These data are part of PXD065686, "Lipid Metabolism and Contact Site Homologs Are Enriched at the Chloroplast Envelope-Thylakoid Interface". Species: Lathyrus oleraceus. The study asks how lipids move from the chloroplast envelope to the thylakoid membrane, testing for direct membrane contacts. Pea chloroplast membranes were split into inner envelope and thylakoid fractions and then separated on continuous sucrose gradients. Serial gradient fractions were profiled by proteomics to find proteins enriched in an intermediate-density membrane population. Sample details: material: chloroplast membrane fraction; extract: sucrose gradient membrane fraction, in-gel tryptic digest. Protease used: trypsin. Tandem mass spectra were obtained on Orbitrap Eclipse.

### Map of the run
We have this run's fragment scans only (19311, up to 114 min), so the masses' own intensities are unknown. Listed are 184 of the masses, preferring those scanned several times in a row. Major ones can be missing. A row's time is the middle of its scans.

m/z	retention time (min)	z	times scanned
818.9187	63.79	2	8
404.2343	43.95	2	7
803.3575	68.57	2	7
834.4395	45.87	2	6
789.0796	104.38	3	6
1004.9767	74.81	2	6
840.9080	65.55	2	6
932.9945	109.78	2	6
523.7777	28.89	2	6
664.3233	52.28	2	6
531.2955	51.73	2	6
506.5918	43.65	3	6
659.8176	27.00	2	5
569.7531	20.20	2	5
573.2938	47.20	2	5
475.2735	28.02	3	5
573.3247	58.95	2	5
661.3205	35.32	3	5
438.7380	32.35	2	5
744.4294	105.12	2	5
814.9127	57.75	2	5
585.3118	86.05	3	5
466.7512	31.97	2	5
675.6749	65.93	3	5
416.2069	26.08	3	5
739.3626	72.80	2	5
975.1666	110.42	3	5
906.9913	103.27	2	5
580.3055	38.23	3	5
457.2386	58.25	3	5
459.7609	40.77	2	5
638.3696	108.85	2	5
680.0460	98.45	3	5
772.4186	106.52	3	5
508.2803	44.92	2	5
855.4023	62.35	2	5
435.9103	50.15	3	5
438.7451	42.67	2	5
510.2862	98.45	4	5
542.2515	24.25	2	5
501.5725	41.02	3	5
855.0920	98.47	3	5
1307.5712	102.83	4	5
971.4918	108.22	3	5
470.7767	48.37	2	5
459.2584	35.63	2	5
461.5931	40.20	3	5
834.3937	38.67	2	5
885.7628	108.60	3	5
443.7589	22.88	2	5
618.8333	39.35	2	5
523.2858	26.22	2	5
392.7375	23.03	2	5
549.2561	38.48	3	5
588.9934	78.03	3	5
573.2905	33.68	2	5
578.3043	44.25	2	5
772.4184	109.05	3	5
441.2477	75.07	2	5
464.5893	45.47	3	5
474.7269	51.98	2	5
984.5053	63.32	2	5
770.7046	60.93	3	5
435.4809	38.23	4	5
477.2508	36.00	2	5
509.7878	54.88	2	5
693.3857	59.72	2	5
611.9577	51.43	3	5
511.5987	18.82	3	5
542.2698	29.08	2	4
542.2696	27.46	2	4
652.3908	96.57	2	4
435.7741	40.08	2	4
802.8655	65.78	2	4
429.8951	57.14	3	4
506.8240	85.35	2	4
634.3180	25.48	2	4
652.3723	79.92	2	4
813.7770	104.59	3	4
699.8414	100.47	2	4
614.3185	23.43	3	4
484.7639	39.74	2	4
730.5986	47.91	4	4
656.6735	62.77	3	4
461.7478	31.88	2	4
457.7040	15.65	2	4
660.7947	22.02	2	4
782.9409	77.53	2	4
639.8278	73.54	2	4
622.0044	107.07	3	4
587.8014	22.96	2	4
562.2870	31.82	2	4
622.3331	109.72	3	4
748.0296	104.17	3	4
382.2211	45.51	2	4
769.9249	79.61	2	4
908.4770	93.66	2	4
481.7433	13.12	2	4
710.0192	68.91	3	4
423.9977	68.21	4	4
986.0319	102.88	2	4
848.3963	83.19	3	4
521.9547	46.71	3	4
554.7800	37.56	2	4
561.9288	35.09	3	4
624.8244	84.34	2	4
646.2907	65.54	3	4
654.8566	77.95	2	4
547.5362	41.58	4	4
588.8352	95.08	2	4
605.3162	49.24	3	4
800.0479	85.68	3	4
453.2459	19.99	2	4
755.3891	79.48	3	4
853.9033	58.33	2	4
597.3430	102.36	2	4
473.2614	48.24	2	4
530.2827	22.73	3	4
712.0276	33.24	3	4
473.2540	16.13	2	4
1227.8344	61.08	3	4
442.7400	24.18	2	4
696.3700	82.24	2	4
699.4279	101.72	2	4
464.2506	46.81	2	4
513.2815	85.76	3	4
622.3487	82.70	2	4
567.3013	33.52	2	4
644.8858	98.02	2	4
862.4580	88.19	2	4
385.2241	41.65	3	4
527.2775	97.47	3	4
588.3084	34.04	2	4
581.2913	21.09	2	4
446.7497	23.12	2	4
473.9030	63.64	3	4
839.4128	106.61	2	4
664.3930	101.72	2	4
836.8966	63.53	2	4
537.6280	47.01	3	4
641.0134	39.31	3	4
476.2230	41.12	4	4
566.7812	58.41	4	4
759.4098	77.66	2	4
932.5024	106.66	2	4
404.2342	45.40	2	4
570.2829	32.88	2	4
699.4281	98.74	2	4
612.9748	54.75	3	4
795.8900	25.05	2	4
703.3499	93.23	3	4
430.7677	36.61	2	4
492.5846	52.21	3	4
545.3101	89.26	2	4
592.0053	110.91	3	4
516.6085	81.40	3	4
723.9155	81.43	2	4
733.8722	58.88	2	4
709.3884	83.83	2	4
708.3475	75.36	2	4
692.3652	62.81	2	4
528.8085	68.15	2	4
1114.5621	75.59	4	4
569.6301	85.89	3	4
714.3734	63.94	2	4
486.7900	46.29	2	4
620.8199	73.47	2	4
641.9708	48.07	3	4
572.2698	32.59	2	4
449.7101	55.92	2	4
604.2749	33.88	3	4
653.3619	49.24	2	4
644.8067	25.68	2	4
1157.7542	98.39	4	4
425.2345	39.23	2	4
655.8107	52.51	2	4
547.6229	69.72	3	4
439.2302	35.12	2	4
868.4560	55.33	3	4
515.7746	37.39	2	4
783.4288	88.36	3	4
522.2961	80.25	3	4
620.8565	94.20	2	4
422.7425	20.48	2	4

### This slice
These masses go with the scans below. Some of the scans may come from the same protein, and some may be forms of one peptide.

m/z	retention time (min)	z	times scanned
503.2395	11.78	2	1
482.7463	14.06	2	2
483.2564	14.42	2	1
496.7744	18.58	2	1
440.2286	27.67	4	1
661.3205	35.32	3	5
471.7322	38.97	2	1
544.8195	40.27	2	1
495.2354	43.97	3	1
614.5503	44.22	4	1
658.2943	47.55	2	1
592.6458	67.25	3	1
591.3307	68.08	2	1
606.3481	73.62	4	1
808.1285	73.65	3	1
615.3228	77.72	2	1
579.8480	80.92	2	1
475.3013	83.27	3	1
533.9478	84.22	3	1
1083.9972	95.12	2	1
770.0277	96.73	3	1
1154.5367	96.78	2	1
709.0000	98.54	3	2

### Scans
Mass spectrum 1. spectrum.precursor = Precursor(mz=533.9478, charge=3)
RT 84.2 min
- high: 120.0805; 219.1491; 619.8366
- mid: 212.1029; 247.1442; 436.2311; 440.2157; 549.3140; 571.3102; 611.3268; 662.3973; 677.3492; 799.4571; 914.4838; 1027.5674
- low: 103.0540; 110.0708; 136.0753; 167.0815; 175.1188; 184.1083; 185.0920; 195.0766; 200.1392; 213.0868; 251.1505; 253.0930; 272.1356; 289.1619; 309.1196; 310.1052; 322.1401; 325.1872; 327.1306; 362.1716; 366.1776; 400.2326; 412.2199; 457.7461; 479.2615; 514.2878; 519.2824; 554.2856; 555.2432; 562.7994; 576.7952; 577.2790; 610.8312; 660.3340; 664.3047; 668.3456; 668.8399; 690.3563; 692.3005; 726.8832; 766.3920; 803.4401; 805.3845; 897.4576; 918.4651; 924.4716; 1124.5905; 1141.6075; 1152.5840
Assignments:
  110.0708 immonium H
  120.0805 immonium F
  175.1188 y1
  184.1083 internal PN-CO
  185.0920 internal DP-CO
  212.1029 internal PN
  213.0868 internal DP
  219.1491 a2
  247.1442 b2
  251.1505 internal HL
  253.0930 internal DH
  272.1356 y2-NH3
  289.1619 y2
  325.1872 internal PNI
  327.1306 internal DPN
  362.1716 b3
  366.1776 internal IDH
  400.2326 y6++
  436.2311 y3
  440.2157 internal DPNI
  457.7461 y7++
  479.2615 internal IDHL
  514.2878 y8++
  549.3140 y4
  562.7994 y9-NH3++
  571.3102 y9++
  610.8312 y10-H2O++
  611.3268 y10-NH3++
  619.8366 y10++
  662.3973 y5
  668.3456 b6-H2O
  668.8399 y11-NH3++
  677.3492 y11++
  690.3563 internal PNIDHL
  726.8832 y12++
  799.4571 y6
  897.4576 y7-NH3
  914.4838 y7
  1027.5674 y8
  1124.5905 y9-NH3
  1141.6075 y9
Peptide: FVDPNIDHLIFNR
P(correct): 0.99
Competing matches: -
From: Protein PLASTID TRANSCRIPTIONALLY ACTIVE 10 (KIW84_054056, A0A9D5AHM6)

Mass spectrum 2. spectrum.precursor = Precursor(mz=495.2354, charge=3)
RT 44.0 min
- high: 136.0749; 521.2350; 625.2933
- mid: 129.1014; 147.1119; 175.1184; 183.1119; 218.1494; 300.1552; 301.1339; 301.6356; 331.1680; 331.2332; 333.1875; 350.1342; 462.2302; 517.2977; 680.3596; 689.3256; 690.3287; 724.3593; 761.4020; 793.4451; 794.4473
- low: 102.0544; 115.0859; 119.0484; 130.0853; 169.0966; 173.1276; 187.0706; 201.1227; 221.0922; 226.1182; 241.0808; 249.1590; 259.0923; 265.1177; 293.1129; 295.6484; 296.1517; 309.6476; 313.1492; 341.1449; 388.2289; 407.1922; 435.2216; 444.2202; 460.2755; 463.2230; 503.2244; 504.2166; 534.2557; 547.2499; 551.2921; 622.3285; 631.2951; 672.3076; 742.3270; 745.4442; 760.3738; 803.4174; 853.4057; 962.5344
Assignments:
  102.0544 immonium E
  136.0749 immonium Y
  173.1276 a2
  175.1184 y1
  183.1119 b2-H2O
  201.1227 b2
  313.1492 y5++
  333.1875 y3
  444.2202 y4-H2O
  462.2302 y4
  625.2933 y5
  631.2951 b6
  724.3593 y6
  742.3270 b7-H2O
  853.4057 y7
Peptide: LSATEEEVYEASR
P(correct): 0.99
Competing matches: -
From: ABC transporter B member 25 (KIW84_021583, A0A9D4Y885)
Probably co-isolated: YDKNPALYGELAK, charge 3, m/z 494.59; its peaks: y1 147.1119, y2 218.1494, y3 331.2332, b3 407.1922, y4 460.2755, y5 517.2977, b4 521.2350, y6 680.3596, b6 689.3256, y7 793.4451

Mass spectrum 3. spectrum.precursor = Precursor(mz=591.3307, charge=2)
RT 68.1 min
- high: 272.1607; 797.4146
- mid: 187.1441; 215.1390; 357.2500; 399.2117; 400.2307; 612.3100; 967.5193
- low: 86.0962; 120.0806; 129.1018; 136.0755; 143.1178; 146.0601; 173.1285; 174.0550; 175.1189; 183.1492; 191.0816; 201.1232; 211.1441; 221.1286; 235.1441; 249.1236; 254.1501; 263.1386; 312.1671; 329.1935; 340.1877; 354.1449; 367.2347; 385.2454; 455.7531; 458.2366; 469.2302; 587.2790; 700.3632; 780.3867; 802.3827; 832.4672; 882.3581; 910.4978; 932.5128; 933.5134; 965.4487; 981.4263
Assignments:
  86.0962 immonium L/I
  175.1189 y1
  183.1492 internal LP-CO
  187.1441 a2
  211.1441 internal LP
  215.1390 b2
  254.1501 b3-H2O
  272.1607 b3
  312.1671 y3-NH3
  329.1935 y3
  340.1877 internal PLE
  357.2500 a4
  367.2347 b4-H2O
  385.2454 b4
  399.2117 y7++
  455.7531 y8++
  458.2366 y4
  469.2302 internal PLEE
  587.2790 y5
  700.3632 y6
  780.3867 y7-NH3
  797.4146 y7
  910.4978 y8
  932.5128 b9-H2O
  967.5193 y9
Peptide: TLGLPLEEPGR
P(correct): 0.99
Competing matches: -
From: Protein PLASTID TRANSCRIPTIONALLY ACTIVE 10 (KIW84_054056, A0A9D5AHM6)

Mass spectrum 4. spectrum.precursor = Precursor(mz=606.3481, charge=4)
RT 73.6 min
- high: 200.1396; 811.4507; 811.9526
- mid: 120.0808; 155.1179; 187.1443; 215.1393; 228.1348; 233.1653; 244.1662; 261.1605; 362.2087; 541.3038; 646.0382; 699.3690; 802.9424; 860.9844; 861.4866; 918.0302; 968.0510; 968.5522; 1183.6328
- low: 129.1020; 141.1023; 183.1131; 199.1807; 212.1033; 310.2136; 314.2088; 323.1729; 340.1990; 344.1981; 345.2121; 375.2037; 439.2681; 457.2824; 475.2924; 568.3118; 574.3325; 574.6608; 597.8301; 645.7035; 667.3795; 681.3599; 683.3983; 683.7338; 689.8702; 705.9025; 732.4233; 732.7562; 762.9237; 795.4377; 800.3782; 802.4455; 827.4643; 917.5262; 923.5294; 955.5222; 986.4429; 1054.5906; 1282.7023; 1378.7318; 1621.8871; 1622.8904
Assignments:
  120.0808 immonium F
  129.1020 y1-H2O
  187.1443 internal IT-CO
  200.1396 a2
  212.1033 internal PN
  215.1393 internal IT
  228.1348 b2
  233.1653 internal IF-CO
  244.1662 y2
  261.1605 internal IF
  310.2136 internal LVP
  314.2088 internal TLV
  340.1990 internal PNK
  344.1981 internal FIT-H2O
  345.2121 y3
  362.2087 internal FIT
  375.2037 b3
  439.2681 internal VPNK
  475.2924 internal IFIT
  541.3038 y14+++
  568.3118 internal PNKVE
  645.7035 y17+++
  646.0382 y17+++ M+1
  667.3795 internal PNKVEV
  681.3599 y6-H2O
  683.3983 y18+++
  683.7338 y18+++ M+1
  699.3690 y6
  705.9025 y12++
  732.4233 y19+++
  732.7562 y19+++ M+1
  762.9237 y13++
  802.4455 y14-H2O++
  802.9424 y14-NH3++
  811.4507 y14++
  811.9526 y14++ M+1
  827.4643 y7
  860.9844 y15++
  861.4866 y15++ M+1
  917.5262 y16++
  918.0302 y16++ M+1
  955.5222 y8
  968.0510 y17++
  968.5522 y17++ M+1
  1054.5906 y9
  1183.6328 y10
  1282.7023 y11
  1621.8871 y14
  1622.8904 y14 M+1
Peptide: NIFITLVPNKVEVQKPQETPK
P(correct): 0.99
Competing matches: -
From: Translation initiation factor IF-3 (KIW84_040294, A0A9D5APJ7)

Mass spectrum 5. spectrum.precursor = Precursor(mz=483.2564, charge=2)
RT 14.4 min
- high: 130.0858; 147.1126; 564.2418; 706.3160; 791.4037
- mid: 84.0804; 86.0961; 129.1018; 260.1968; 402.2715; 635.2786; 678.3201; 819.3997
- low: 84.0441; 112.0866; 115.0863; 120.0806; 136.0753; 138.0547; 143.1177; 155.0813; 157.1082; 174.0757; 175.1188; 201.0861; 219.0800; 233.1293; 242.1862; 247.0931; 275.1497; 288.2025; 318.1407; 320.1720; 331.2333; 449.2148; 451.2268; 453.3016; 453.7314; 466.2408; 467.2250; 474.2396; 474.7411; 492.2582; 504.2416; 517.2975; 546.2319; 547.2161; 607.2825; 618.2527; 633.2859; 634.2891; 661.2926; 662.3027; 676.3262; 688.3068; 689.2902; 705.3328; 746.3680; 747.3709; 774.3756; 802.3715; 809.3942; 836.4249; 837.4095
Assignments:
  84.0441 immonium E-H2O
  84.0804 immonium K-NH3
  86.0961 immonium L/I
  112.0866 immonium R-NH3
  129.1018 y1-H2O
  130.0858 y1-NH3
  136.0753 immonium Y
  147.1126 y1
  242.1862 y2-H2O
  260.1968 y2
  318.1407 b5++
  320.1720 b2
  331.2333 y3
  402.2715 y4
  449.2148 b3
  474.7411 precursor-NH3++
  517.2975 y5
  546.2319 b4-H2O
  547.2161 b4-NH3
  564.2418 b4
  607.2825 a5
  618.2527 b5-NH3
  635.2786 b5
  678.3201 a6
  688.3068 b6-H2O
  689.2902 b6-NH3
  706.3160 b6
  791.4037 a7
  802.3715 b7-NH3
  819.3997 b7
Peptide: RYEDAALK
P(correct): 0.99
Competing matches: -
From: ABC transporter B member 25 (KIW84_021583, A0A9D4Y885)

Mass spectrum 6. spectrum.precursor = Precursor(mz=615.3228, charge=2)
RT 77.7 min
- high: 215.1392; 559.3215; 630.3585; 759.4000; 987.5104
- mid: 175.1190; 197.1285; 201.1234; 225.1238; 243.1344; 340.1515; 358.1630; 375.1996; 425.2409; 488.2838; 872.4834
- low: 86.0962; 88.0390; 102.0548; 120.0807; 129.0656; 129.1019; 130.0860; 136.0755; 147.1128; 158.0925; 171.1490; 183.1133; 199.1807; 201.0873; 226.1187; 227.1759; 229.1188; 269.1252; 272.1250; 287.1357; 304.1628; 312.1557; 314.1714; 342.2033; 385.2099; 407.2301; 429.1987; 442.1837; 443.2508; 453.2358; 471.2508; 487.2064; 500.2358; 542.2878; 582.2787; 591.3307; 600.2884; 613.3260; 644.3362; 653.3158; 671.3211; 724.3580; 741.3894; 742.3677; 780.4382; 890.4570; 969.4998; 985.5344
Assignments:
  86.0962 immonium L/I
  88.0390 immonium D
  102.0548 a1
  158.0925 y1-NH3
  175.1190 y1
  201.0873 internal EA
  201.1234 internal LD-CO
  215.1392 a2
  225.1238 b2-H2O
  229.1188 internal LD
  243.1344 b2
  272.1250 internal EAA
  287.1357 y2-NH3
  304.1628 y2
  314.1714 internal LEA
  340.1515 b3-H2O
  342.2033 internal LDL
  358.1630 b3
  375.1996 y3
  385.2099 internal LEAA
  429.1987 internal DLEA
  443.2508 a4
  453.2358 b4-H2O
  471.2508 b4
  488.2838 y4
  542.2878 y5-NH3
  559.3215 y5
  582.2787 b5-H2O
  600.2884 b5
  613.3260 y6-NH3
  630.3585 y6
  653.3158 b6-H2O
  671.3211 b6
  724.3580 b7-H2O
  741.3894 y7-H2O
  742.3677 b7
  759.4000 y7
  872.4834 y8
  969.4998 y9-H2O
  987.5104 y9
Peptide: ELDLEAALAER
P(correct): 0.99
Competing matches: -
From: Protein PLASTID TRANSCRIPTIONALLY ACTIVE 10 (KIW84_054056, A0A9D5AHM6)

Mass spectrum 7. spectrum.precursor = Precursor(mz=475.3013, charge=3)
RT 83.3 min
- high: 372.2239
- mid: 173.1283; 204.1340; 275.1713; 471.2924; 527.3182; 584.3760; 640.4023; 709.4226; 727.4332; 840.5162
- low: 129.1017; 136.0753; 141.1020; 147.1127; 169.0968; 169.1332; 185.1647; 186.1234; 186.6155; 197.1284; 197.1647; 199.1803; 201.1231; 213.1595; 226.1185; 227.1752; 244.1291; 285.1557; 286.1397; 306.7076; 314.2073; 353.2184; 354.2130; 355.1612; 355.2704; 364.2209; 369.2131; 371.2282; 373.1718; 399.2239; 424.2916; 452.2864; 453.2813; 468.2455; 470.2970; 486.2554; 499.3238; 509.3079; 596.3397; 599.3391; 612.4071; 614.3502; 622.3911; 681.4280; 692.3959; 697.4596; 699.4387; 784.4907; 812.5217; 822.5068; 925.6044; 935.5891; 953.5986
Assignments:
  129.1017 y1-H2O
  141.1020 internal PA-CO
  147.1127 y1
  169.0968 internal PA
  169.1332 b3-H2O++
  173.1283 internal IS-CO
  185.1647 internal LV-CO
  186.1234 y2-H2O
  186.6155 y4++
  197.1284 internal VP
  199.1803 internal IL-CO
  201.1231 internal IS
  204.1340 y2
  213.1595 internal LV
  226.1185 internal PAG
  227.1752 internal IL
  275.1713 y3
  286.1397 internal LDG
  314.2073 internal ISL
  354.2130 y4-H2O
  355.2704 b3
  364.2209 b7++
  371.2282 internal GISL
  372.2239 y4
  373.1718 internal DGIS
  399.2239 internal ILDG
  452.2864 b4-H2O
  470.2970 b4
  471.2924 y5
  499.3238 a5
  509.3079 b5-H2O
  527.3182 b5
  584.3760 y6
  612.4071 a6
  622.3911 b6-H2O
  640.4023 b6
  697.4596 y7
  699.4387 a7
  709.4226 b7-H2O
  727.4332 b7
  784.4907 y8
  812.5217 a8
  822.5068 b8-H2O
  840.5162 b8
  925.6044 a9
  935.5891 b9-H2O
  953.5986 b9
Peptide: KILDGISLLVPAGK
P(correct): 0.99
Competing matches: -
From: ABC transporter B member 25 (KIW84_021583, A0A9D4Y885)

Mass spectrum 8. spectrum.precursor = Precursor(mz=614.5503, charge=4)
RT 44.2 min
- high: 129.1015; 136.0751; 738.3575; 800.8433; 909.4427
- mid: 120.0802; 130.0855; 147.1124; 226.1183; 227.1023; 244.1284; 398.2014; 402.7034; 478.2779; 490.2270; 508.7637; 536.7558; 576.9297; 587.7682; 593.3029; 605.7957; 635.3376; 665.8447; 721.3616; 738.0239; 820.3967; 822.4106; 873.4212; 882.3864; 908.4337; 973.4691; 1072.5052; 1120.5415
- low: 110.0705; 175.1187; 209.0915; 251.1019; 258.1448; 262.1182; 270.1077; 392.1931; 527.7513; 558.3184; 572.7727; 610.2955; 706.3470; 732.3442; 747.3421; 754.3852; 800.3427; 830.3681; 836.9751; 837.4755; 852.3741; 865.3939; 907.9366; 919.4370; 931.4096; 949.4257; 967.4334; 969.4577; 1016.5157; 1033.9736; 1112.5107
Assignments:
  110.0705 immonium H
  120.0802 immonium F
  129.1015 y1-H2O
  130.0855 y1-NH3
  136.0751 immonium Y
  147.1124 y1
  226.1183 b2-H2O
  227.1023 b2-NH3
  244.1284 b2
  258.1448 y2-H2O
  270.1077 internal DPG
  398.2014 b4
  490.2270 b9-NH3++
  610.2955 precursor-NH3++++
  635.3376 y5
  665.8447 y11++
  738.0239 y19+++
  738.3575 y19+++ M+1
  754.3852 y6-H2O
  907.9366 y15++
  908.4337 y15++ M+1
  973.4691 y8
  1120.5415 y9
Peptide: KDPGDKPEEEPLFSNHPYVEK
P(correct): 0.90
Competing matches: -
From: Protein PLASTID TRANSCRIPTIONALLY ACTIVE 10 (KIW84_054056, A0A9D5AHM6)

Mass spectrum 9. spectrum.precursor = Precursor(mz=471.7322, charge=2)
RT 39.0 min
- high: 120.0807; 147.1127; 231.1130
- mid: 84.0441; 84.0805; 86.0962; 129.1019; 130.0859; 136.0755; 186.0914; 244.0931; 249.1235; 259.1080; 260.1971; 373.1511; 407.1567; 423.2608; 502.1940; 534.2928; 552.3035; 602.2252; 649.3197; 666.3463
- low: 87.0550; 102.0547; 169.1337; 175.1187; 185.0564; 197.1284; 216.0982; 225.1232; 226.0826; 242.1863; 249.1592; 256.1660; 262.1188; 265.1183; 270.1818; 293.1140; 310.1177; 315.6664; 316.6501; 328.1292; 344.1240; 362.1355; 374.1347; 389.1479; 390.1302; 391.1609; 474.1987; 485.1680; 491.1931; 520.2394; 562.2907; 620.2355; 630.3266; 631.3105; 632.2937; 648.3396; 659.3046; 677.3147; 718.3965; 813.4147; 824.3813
Assignments:
  84.0441 immonium E-H2O
  84.0805 immonium K-NH3
  86.0962 immonium L/I
  87.0550 immonium N
  102.0547 a1
  120.0807 immonium F
  129.1019 y1-H2O
  130.0859 y1-NH3
  136.0755 immonium Y
  147.1127 y1
  216.0982 internal NE-CO
  226.0826 internal NE-H2O
  242.1863 y2-H2O
  244.0931 internal NE
  249.1235 a2
  259.1080 b2-H2O
  260.1971 y2
  262.1188 internal FN
  265.1183 internal EY-CO
  293.1140 internal EY
  373.1511 b3-H2O
  374.1347 b3-NH3
  389.1479 internal NEY-H2O
  391.1609 b3
  407.1567 internal NEY
  423.2608 y3
  502.1940 b4-H2O
  520.2394 internal NEYI
  534.2928 y4-H2O
  552.3035 y4
  648.3396 y5-H2O
  649.3197 y5-NH3
  666.3463 y5
  813.4147 y6
Peptide: EFNEYIK
P(correct): 0.99
Competing matches: -
From: Protein PLASTID TRANSCRIPTIONALLY ACTIVE 10 (KIW84_054056, A0A9D5AHM6)

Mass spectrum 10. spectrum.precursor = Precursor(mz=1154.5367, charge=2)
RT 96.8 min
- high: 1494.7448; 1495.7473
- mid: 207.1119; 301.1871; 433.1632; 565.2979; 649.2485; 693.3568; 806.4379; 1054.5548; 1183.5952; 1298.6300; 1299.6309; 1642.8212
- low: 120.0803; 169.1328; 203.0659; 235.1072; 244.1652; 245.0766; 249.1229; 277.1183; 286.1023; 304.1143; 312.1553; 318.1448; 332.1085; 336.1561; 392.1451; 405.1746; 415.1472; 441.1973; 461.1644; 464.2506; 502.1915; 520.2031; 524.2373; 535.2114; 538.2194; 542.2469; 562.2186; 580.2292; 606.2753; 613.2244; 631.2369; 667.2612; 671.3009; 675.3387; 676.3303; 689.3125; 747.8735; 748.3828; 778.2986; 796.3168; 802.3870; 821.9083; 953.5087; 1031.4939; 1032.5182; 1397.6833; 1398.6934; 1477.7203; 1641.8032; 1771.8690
Assignments:
  120.0803 immonium F
  203.0659 internal SD
  207.1119 a2
  235.1072 b2
  244.1652 y2
  245.0766 internal DE
  249.1229 internal FT
  277.1183 internal EF
  286.1023 internal TSD-H2O
  301.1871 y3
  304.1143 internal TSD
  312.1553 internal PVD
  318.1448 b3-H2O
  332.1085 internal SDE
  336.1561 b3
  392.1451 internal DEF
  405.1746 b4-H2O
  441.1973 internal PVDE
  464.2506 y4
  520.2031 b5-H2O
  538.2194 b5
  542.2469 internal PVDET
  565.2979 y5
  649.2485 b6-H2O
  667.2612 b6
  675.3387 y6-H2O
  676.3303 y6-NH3
  689.3125 internal PVDETF
  693.3568 y6
  747.8735 y13++
  796.3168 b7-H2O
  806.4379 y7
  953.5087 y8
  1054.5548 y9
  1183.5952 y10
  1298.6300 y11
  1299.6309 y11 M+1
  1397.6833 y12
  1398.6934 y12 M+1
  1477.7203 y13-NH3
  1494.7448 y13
  1641.8032 y14
Peptide: SFTSDEFPVDETFIQTYGPK
P(correct): 0.99
Competing matches: -
From: Protein PLASTID TRANSCRIPTIONALLY ACTIVE 10 (KIW84_054056, A0A9D5AHM6)

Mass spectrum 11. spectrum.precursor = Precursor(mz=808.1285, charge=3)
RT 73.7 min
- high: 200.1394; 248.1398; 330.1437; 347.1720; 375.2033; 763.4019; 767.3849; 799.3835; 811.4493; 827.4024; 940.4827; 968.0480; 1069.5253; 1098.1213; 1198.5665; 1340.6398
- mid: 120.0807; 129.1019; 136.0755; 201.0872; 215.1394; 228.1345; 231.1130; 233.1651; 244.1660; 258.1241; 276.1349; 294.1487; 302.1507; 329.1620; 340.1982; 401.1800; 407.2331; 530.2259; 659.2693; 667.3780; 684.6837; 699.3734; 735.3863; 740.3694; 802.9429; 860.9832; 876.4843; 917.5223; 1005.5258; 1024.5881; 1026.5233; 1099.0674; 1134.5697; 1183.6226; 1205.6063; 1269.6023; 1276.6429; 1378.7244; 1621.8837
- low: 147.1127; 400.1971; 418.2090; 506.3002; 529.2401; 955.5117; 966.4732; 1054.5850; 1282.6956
The same neutral mass as scan 4, at another charge and at about the same time. Shared peaks include scan 4's y9, y10, y11, y14, y14++, y15++, y16++ and y17++.
Assignments:
  120.0807 immonium F
  129.1019 y1-H2O
  147.1127 y1
  200.1394 a2
  228.1345 b2
  244.1660 y2
  340.1982 internal PNK
  375.2033 b3
  667.3780 internal PNKVEV
  699.3734 y6
  802.9429 y14-NH3++
  811.4493 y14++
  860.9832 y15++
  917.5223 y16++
  955.5117 y8
  968.0480 y17++
  1024.5881 y18++
  1054.5850 y9
  1098.1213 y19++
  1183.6226 y10
  1282.6956 y11
  1621.8837 y14
Peptide: NIFITLVPNKVEVQKPQETPK
P(correct): 0.99
Competing matches: -
From: Translation initiation factor IF-3 (KIW84_040294, A0A9D5APJ7)
Probably co-isolated: QFAAEEISSM(+15.99)VLM(+15.99)K, charge 2, m/z 808.39; its peaks: b2 276.1349, y2 294.1487, b3 347.1720, y3 407.2331, b4 418.2090, y4 506.3002, y6 740.3694, y7 827.4024, y8 940.4827, y9 1069.5253, y10 1198.5665, y11 1269.6023, y12 1340.6398

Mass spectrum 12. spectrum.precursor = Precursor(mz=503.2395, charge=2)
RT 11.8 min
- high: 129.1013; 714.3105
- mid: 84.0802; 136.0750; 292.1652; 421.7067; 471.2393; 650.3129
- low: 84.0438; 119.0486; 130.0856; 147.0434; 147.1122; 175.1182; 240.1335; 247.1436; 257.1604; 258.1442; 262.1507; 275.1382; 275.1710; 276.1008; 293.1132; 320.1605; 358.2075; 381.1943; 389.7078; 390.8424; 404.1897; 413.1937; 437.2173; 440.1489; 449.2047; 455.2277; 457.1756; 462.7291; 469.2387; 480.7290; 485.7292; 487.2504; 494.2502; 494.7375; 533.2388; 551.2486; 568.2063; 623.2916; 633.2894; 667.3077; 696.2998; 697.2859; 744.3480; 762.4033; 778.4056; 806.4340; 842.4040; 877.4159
Assignments:
  84.0438 immonium E-H2O
  84.0802 immonium K-NH3
  129.1013 y1-H2O
  130.0856 y1-NH3
  136.0750 immonium Y
  147.1122 y1
  257.1604 y2-H2O
  258.1442 y2-NH3
  275.1382 b2-NH3
  275.1710 y2
  276.1008 internal M(+15.99)Q
  292.1652 b2
  293.1132 internal YE
  358.2075 y3-CH4SO
  389.7078 y6-CH4SO++
  413.1937 y6-NH3++
  421.7067 y6++
  437.2173 b3-H2O
  440.1489 internal YEM(+15.99)
  455.2277 b3
  471.2393 precursor-CH4SO++
  487.2504 y4-CH4SO
  533.2388 y4-H2O
  551.2486 y4
  568.2063 internal YEM(+15.99)Q
  650.3129 y5-CH4SO
  667.3077 b5-CH4SO
  696.2998 y5-H2O
  697.2859 y5-NH3
  714.3105 y5
  778.4056 y6-CH4SO
  842.4040 y6
Peptide: YKYEM(+15.99)QK
P(correct): 0.99
Competing matches: -
From: Translation initiation factor IF-3 (KIW84_040294, A0A9D5APJ7)

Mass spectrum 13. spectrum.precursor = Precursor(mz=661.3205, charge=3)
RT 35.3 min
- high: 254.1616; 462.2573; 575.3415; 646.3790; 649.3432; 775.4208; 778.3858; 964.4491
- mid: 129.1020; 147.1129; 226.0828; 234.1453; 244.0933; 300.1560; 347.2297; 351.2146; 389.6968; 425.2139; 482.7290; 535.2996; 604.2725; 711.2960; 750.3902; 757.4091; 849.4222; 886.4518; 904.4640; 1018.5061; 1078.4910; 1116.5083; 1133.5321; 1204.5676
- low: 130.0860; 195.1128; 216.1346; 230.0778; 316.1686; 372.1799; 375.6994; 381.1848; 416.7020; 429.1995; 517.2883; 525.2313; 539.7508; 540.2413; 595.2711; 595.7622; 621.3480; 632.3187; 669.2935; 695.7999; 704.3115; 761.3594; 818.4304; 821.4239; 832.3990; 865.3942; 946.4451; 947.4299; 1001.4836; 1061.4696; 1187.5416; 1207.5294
Assignments:
  129.1020 y1-H2O
  130.0860 y1-NH3
  147.1129 y1
  195.1128 internal PP
  216.1346 y2-H2O
  226.0828 internal NE-H2O
  230.0778 internal DN
  234.1453 y2
  244.0933 internal NE
  254.1616 b2
  300.1560 internal ALD
  316.1686 b6-H2O++
  347.2297 y3
  351.2146 b3
  381.1848 b7-NH3++
  389.6968 b7++
  416.7020 b8-NH3++
  425.2139 b8++
  429.1995 internal EALD
  462.2573 y4
  482.7290 b9++
  517.2883 b5-H2O
  525.2313 internal PPSNE
  535.2996 b5
  539.7508 b10++
  575.3415 y5
  595.2711 b11-H2O++
  595.7622 b11-NH3++
  604.2725 b11++
  621.3480 a6
  632.3187 b6-NH3
  646.3790 y6
  649.3432 b6
  695.7999 b13-NH3++
  704.3115 b13++
  750.3902 a7
  757.4091 y7-H2O
  761.3594 b7-NH3
  775.4208 y7
  778.3858 b7
  821.4239 a8
  832.3990 b8-NH3
  849.4222 b8
  886.4518 y8-H2O
  904.4640 y8
  946.4451 b9-H2O
  947.4299 b9-NH3
  964.4491 b9
  1001.4836 y9-NH3
  1018.5061 y9
  1061.4696 b10-NH3
  1078.4910 b10
  1116.5083 y10-NH3
  1133.5321 y10
  1187.5416 y11-NH3
  1204.5676 y11
  1207.5294 b11
Peptide: RPPPSNEADNEEALDLSK
P(correct): 0.99
Competing matches: -
From: Translation initiation factor IF-3 (KIW84_040294, A0A9D5APJ7)

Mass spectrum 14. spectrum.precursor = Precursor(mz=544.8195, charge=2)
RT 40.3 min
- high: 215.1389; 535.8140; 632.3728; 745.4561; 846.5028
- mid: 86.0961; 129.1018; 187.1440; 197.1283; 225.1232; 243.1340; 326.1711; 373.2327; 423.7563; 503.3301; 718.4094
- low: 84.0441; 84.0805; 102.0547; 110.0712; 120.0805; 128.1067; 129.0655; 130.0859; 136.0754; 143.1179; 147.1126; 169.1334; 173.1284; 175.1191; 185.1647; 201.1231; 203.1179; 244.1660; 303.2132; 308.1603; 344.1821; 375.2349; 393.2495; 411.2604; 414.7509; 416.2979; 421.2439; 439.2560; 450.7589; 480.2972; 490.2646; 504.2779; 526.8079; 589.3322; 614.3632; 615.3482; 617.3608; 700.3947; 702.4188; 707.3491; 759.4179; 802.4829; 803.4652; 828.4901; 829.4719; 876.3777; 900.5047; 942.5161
Assignments:
  84.0441 immonium E-H2O
  84.0805 immonium K-NH3
  86.0961 immonium L/I
  102.0547 a1
  129.1018 y1-H2O
  130.0859 y1-NH3
  147.1126 y1
  173.1284 internal SL-CO
  201.1231 internal SL
  215.1389 a2
  225.1232 b2-H2O
  243.1340 b2
  303.2132 y2
  326.1711 b3-H2O
  344.1821 b3
  373.2327 y6++
  414.7509 y7-H2O++
  416.2979 y3
  423.7563 y7++
  439.2560 b4-H2O
  480.2972 y8++
  503.3301 y4
  535.8140 precursor-H2O++
  614.3632 y5-H2O
  615.3482 y5-NH3
  632.3728 y5
  745.4561 y6
  828.4901 y7-H2O
  829.4719 y7-NH3
  846.5028 y7
Peptide: EITLESLRK
P(correct): 0.99
Competing matches: -
From: ABC transporter B member 25 (KIW84_021583, A0A9D4Y885)

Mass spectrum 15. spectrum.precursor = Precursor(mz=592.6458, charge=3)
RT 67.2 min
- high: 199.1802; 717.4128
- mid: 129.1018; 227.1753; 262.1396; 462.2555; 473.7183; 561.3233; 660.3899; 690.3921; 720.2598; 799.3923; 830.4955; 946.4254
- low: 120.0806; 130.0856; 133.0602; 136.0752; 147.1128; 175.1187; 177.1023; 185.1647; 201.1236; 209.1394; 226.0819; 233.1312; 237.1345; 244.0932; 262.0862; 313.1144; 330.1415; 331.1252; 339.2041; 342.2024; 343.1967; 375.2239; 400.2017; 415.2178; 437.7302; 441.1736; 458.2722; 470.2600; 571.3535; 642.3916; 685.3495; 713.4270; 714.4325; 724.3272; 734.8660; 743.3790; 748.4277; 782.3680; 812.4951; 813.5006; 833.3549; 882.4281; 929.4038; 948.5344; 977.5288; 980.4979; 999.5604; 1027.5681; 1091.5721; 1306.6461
Assignments:
  129.1018 y1-H2O
  130.0856 y1-NH3
  147.1128 y1
  199.1802 a2
  201.1236 internal SL
  227.1753 b2
  244.0932 internal DQ
  262.0862 internal NM(+15.99)
  262.1396 y2
  313.1144 internal DQS-H2O
  330.1415 internal SQN
  331.1252 internal DQS
  342.2024 b3
  343.1967 internal GVVS
  375.2239 y3
  415.2178 internal VSLD
  462.2555 y4
  470.2600 b4
  561.3233 y5
  660.3899 y6
  685.3495 b6
  717.4128 y7
  782.3680 b7-NH3
  799.3923 b7
  830.4955 y8
  882.4281 b8-CH4SO
  929.4038 b8-NH3
  946.4254 b8
  977.5288 y9
  1091.5721 y10
Peptide: LIDQSQNM(+15.99)IGVVSLDK
P(correct): 0.99
Competing matches: -
From: Translation initiation factor IF-3 (KIW84_040294, A0A9D5APJ7)

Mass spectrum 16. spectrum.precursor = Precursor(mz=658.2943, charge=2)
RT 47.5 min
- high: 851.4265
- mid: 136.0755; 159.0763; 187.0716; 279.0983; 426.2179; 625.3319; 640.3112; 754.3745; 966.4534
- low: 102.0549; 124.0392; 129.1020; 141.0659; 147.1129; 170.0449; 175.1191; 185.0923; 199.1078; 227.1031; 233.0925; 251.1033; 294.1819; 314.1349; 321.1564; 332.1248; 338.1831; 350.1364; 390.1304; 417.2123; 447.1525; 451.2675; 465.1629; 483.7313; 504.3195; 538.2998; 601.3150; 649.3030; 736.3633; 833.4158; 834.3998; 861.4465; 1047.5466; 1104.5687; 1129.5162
Assignments:
  102.0549 immonium E
  136.0755 immonium Y
  159.0763 a2
  175.1191 y1
  187.0716 b2
  199.1078 internal PE-CO
  227.1031 internal PE
  251.1033 internal YD-CO
  279.0983 internal YD
  314.1349 internal PES
  321.1564 y2-NH3
  332.1248 b3-H2O
  338.1831 y2
  350.1364 b3
  417.2123 y7-H2O++
  426.2179 y7++
  447.1525 b4-H2O
  451.2675 y3
  465.1629 b4
  483.7313 y8++
  538.2998 y4
  625.3319 y5
  736.3633 y6-H2O
  754.3745 y6
  833.4158 y7-H2O
  834.3998 y7-NH3
  851.4265 y7
  966.4534 y8
  1129.5162 y9
Peptide: GEYDPESSLYR
P(correct): 0.99
Competing matches: -
From: Protein PLASTID TRANSCRIPTIONALLY ACTIVE 10 (KIW84_054056, A0A9D5AHM6)

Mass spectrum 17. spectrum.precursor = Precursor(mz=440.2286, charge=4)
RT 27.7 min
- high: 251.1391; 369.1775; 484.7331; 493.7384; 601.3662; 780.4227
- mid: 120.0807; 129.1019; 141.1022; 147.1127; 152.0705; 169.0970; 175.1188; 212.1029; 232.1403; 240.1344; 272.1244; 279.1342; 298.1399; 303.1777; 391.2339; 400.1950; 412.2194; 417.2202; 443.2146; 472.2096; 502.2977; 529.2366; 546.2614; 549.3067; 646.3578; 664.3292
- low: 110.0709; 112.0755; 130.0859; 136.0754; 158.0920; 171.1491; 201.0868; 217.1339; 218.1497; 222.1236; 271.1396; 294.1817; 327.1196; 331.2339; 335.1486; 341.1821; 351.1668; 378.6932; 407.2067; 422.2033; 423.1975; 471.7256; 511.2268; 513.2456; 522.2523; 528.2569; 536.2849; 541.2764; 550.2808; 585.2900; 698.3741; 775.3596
Assignments:
  110.0709 immonium H
  158.0920 y1-NH3
  171.1491 a2
  175.1188 y1
  232.1403 y2
  303.1777 y3
  378.6932 b7++
  400.1950 y4-NH3
  417.2202 y4
  423.1975 internal VEHG
  443.2146 b8++
  484.7331 b9-H2O++
  493.7384 b9++
  528.2569 y5-H2O
  529.2366 y5-NH3
  541.2764 b10-H2O++
  546.2614 y5
  550.2808 b10++
Peptide: VVEHGPHETLLENAGR
P(correct): 0.99
Competing matches: -
From: ABC transporter B member 25 (KIW84_021583, A0A9D4Y885)

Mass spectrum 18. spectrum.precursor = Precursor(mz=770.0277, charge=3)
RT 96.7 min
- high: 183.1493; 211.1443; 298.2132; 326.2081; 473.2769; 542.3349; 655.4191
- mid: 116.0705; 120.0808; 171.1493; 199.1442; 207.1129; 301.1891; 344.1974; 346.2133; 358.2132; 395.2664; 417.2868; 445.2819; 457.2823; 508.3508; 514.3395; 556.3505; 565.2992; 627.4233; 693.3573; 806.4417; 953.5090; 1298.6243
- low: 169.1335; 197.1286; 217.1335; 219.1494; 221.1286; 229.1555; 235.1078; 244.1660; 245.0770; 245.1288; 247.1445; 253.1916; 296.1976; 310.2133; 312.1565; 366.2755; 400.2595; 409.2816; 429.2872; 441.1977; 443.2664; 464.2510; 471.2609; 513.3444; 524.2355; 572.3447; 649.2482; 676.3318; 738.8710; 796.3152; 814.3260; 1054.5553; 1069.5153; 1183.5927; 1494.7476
The same neutral mass as scan 10, in a different charge state and at about the same time. The peaks in common include that scan's y5, y6, y7, y8, y9, y10, y11 and y13.
Assignments:
  120.0808 immonium F
  207.1129 a2
  235.1078 b2
  244.1660 y2
  301.1891 y3
  464.2510 y4
  565.2992 y5
  649.2482 b6-H2O
  676.3318 y6-NH3
  693.3573 y6
  738.8710 y13-H2O++
  796.3152 b7-H2O
  806.4417 y7
  814.3260 b7
  953.5090 y8
  1054.5553 y9
  1183.5927 y10
  1298.6243 y11
  1494.7476 y13
Peptide: SFTSDEFPVDETFIQTYGPK
P(correct): 0.99
Competing matches: -
From: Protein PLASTID TRANSCRIPTIONALLY ACTIVE 10 (KIW84_054056, A0A9D5AHM6)

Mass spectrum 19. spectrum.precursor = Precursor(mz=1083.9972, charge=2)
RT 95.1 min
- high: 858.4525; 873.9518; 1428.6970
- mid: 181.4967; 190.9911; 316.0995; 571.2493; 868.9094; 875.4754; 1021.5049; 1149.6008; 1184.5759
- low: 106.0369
Assignments:
  316.0995 b3-H2O
  858.4525 y8
  1021.5049 y9
  1184.5759 y10
  1428.6970 y12
Peptide: EGM(+15.99)YELPFYYPGQIC(+57.02)VGK
P(correct): 0.60
Competing matches: -
From: Protein PLASTID TRANSCRIPTIONALLY ACTIVE 10 (KIW84_054056, A0A9D5AHM6), if the peptide is right

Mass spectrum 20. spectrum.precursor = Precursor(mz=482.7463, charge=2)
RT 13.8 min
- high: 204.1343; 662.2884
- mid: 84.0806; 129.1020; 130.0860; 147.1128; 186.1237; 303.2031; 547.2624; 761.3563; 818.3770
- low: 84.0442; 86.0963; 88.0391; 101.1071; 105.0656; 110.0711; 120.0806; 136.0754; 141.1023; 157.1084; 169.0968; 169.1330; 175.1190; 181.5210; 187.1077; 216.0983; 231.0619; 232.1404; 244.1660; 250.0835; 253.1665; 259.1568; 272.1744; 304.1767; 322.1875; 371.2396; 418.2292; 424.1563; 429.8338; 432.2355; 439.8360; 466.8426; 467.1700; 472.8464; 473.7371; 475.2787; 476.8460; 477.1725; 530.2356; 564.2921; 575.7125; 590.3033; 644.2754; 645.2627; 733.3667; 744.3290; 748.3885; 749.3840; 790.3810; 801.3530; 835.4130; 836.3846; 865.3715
Assignments:
  84.0442 immonium Q-NH3
  84.0806 immonium K-NH3
  88.0391 immonium D
  101.1071 immonium K
  120.0806 immonium F
  129.1020 y1-H2O
  130.0860 y1-NH3
  147.1128 y1
  186.1237 y2-H2O
  187.1077 y2-NH3
  204.1343 y2
  231.0619 internal DD
  303.2031 y3
  304.1767 b2
  418.2292 y4
  432.2355 b3
  473.7371 precursor-H2O++
  530.2356 b4-NH3
  547.2624 b4
  644.2754 b5-H2O
  645.2627 b5-NH3
  662.2884 b5
  733.3667 a6
  744.3290 b6-NH3
  761.3563 b6
  790.3810 a7
  801.3530 b7-NH3
  818.3770 b7
Peptide: RFQDDVGK
P(correct): 0.99
Competing matches: -
From: Translation initiation factor IF-3 (KIW84_040294, A0A9D5APJ7)

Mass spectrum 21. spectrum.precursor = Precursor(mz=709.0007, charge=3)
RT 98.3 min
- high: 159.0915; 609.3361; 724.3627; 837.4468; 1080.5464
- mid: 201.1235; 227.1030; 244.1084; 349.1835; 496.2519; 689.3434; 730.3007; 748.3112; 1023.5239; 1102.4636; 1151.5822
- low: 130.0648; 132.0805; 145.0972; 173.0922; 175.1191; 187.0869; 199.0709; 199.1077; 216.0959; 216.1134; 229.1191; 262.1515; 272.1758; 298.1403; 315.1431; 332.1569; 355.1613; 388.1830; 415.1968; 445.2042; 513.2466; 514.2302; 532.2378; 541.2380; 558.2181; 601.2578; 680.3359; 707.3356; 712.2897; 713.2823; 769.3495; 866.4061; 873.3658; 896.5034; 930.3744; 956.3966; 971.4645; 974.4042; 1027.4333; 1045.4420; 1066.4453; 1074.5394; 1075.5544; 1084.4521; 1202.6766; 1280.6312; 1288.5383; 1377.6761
Assignments:
  145.0972 a2
  159.0915 immonium W
  173.0922 b2
  175.1191 y1
  199.1077 internal EP-CO
  201.1235 internal LD-CO
  216.0959 internal SQ
  216.1134 internal GW-CO
  227.1030 internal EP
  229.1191 internal LD
  244.1084 internal GW
  262.1515 y2
  298.1403 internal PEA
  315.1431 internal AGW
  332.1569 y3-NH3
  349.1835 y3
  355.1613 internal PEAG
  388.1830 b4
  415.1968 internal WLD
  445.2042 b5
  496.2519 y4
  514.2302 b6-H2O
  532.2378 b6
  541.2380 internal PEAGW
  601.2578 b7-H2O
  609.3361 y5
  680.3359 y12-H2O++
  689.3434 y12++
  707.3356 y6-NH3
  724.3627 y6
  730.3007 b8-H2O
  748.3112 b8
  837.4468 y7
  956.3966 b10-H2O
  974.4042 b10
  1023.5239 y8
  1027.4333 b11-H2O
  1045.4420 b11
  1080.5464 y9
  1084.4521 b12-H2O
  1102.4636 b12
  1151.5822 y10
  1280.6312 y11
  1288.5383 b13
  1377.6761 y12
Peptide: TASQGSSEPEAGWLDLFSSR
P(correct): 0.99
Competing matches: -
From: Major facilitator superfamily (MFS) profile domain-containing protein (KIW84_012097, A0A9D5BGL9)

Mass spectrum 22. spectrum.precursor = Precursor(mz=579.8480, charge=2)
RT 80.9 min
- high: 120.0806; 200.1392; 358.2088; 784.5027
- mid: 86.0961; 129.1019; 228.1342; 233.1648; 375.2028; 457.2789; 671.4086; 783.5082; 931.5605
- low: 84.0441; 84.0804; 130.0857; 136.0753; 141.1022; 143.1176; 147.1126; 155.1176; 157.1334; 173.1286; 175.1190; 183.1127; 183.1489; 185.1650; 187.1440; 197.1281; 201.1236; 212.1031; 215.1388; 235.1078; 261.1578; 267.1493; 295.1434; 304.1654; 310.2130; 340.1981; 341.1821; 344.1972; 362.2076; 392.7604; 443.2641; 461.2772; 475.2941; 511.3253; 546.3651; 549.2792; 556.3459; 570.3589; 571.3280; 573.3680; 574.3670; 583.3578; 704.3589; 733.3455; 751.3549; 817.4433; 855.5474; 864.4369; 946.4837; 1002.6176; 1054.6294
Compared with scan 4, this peptide measures about 1263.68 Da lighter. Recurring here: scan 4's b2 and b3. Moved by the same mass: scan 4's y14 to 358.2088 (y3 here).
Assignments:
  84.0804 immonium K-NH3
  86.0961 immonium L/I
  120.0806 immonium F
  129.1019 y1-H2O
  130.0857 y1-NH3
  147.1126 y1
  187.1440 internal IT-CO
  197.1281 internal VP
  200.1392 a2
  212.1031 internal PN
  215.1388 internal IT
  228.1342 b2
  261.1578 y2
  310.2130 internal LVP
  340.1981 y3-H2O
  341.1821 y3-NH3
  344.1972 internal FIT-H2O
  358.2088 y3
  362.2076 internal FIT
  375.2028 b3
  457.2789 y4
  475.2941 internal IFIT
  570.3589 y5
  671.4086 y6
  931.5605 y8
Peptide: NIFITLVPNK
P(correct): 0.99
Competing matches: -
From: Translation initiation factor IF-3 (KIW84_040294, A0A9D5APJ7)

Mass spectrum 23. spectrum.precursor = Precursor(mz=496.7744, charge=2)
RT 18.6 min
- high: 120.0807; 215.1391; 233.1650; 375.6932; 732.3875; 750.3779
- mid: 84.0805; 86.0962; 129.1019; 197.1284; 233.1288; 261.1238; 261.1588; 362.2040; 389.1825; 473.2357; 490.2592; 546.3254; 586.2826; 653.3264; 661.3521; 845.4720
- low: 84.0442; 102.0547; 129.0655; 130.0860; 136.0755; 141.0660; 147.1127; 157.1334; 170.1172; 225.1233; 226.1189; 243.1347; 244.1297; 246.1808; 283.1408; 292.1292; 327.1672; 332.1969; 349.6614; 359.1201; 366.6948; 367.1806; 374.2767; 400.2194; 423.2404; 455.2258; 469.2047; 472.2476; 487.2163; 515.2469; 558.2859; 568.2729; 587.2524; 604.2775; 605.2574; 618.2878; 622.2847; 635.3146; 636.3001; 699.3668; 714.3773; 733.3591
Assignments:
  84.0805 immonium K-NH3
  86.0962 immonium L/I
  120.0807 immonium F
  129.1019 y1-H2O
  130.0860 y1-NH3
  147.1127 y1
  233.1650 a2
  246.1808 y2
  261.1588 b2
  332.1969 b3
  359.1201 internal ADGD
  366.6948 y7++
  374.2767 y3
  400.2194 internal GDKV
  423.2404 y8++
  546.3254 y5
  661.3521 y6
  714.3773 y7-H2O
  732.3875 y7
  845.4720 y8
Peptide: FLADGDKVK
P(correct): 0.99
Competing matches: -
From: Translation initiation factor IF-3 (KIW84_040294, A0A9D5APJ7)

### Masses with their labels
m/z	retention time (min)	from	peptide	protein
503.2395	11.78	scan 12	YKYEM(+15.99)QK	Translation initiation factor IF-3 (A0A9D5APJ7)
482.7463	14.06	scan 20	RFQDDVGK	Translation initiation factor IF-3 (A0A9D5APJ7)
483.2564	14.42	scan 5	RYEDAALK	ABC transporter B member 25 (A0A9D4Y885)
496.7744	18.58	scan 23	FLADGDKVK	Translation initiation factor IF-3 (A0A9D5APJ7)
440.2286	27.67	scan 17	VVEHGPHETLLENAGR	ABC transporter B member 25 (A0A9D4Y885)
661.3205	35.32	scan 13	RPPPSNEADNEEALDLSK	Translation initiation factor IF-3 (A0A9D5APJ7)
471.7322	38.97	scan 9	EFNEYIK	Protein PLASTID TRANSCRIPTIONALLY ACTIVE 10 (A0A9D5AHM6)
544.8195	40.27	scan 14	EITLESLRK	ABC transporter B member 25 (A0A9D4Y885)
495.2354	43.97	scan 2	LSATEEEVYEASR	ABC transporter B member 25 (A0A9D4Y885)
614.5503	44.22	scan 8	KDPGDKPEEEPLFSNHPYVEK	Protein PLASTID TRANSCRIPTIONALLY ACTIVE 10 (A0A9D5AHM6)
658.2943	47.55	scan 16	GEYDPESSLYR	Protein PLASTID TRANSCRIPTIONALLY ACTIVE 10 (A0A9D5AHM6)
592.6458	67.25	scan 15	LIDQSQNM(+15.99)IGVVSLDK	Translation initiation factor IF-3 (A0A9D5APJ7)
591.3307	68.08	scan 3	TLGLPLEEPGR	Protein PLASTID TRANSCRIPTIONALLY ACTIVE 10 (A0A9D5AHM6)
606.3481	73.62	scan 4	NIFITLVPNKVEVQKPQETPK	Translation initiation factor IF-3 (A0A9D5APJ7)
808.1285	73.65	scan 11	NIFITLVPNKVEVQKPQETPK	Translation initiation factor IF-3 (A0A9D5APJ7)
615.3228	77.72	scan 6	ELDLEAALAER	Protein PLASTID TRANSCRIPTIONALLY ACTIVE 10 (A0A9D5AHM6)
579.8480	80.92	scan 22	NIFITLVPNK	Translation initiation factor IF-3 (A0A9D5APJ7)
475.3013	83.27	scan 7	KILDGISLLVPAGK	ABC transporter B member 25 (A0A9D4Y885)
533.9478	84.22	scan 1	FVDPNIDHLIFNR	Protein PLASTID TRANSCRIPTIONALLY ACTIVE 10 (A0A9D5AHM6)
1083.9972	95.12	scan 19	EGM(+15.99)YELPFYYPGQIC(+57.02)VGK (uncertain)	Protein PLASTID TRANSCRIPTIONALLY ACTIVE 10 (A0A9D5AHM6), if the peptide is right
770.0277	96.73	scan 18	SFTSDEFPVDETFIQTYGPK	Protein PLASTID TRANSCRIPTIONALLY ACTIVE 10 (A0A9D5AHM6)
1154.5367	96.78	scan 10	SFTSDEFPVDETFIQTYGPK	Protein PLASTID TRANSCRIPTIONALLY ACTIVE 10 (A0A9D5AHM6)
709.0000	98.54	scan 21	TASQGSSEPEAGWLDLFSSR	Major facilitator superfamily (MFS) profile domain-containing protein (A0A9D5BGL9)

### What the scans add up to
- Scans 1, 3, 6, 8, 9, 10, 16 and 18: 7 peptides of Protein PLASTID TRANSCRIPTIONALLY ACTIVE 10 (KIW84_054056, A0A9D5AHM6). These scans cover residues 70-89, 366-378, 408-428, 493-503, 558-568, 578-588 and 636-642 of its 697 residues. Scan 19 may belong here too.
- Scans 2, 5, 7, 14 and 17: 5 peptides of ABC transporter B member 25 (KIW84_021583, A0A9D4Y885). These scans cover residues 374-381, 496-509, 548-556, 581-593 and 694-709 of its 732 residues.
- Scans 4, 11, 12, 13, 15, 20, 22 and 23: 7 peptides of Translation initiation factor IF-3 (KIW84_040294, A0A9D5APJ7). These scans cover residues 60-77, 85-100, 132-138, 178-186, 208-215 and 228-248 of its 261 residues.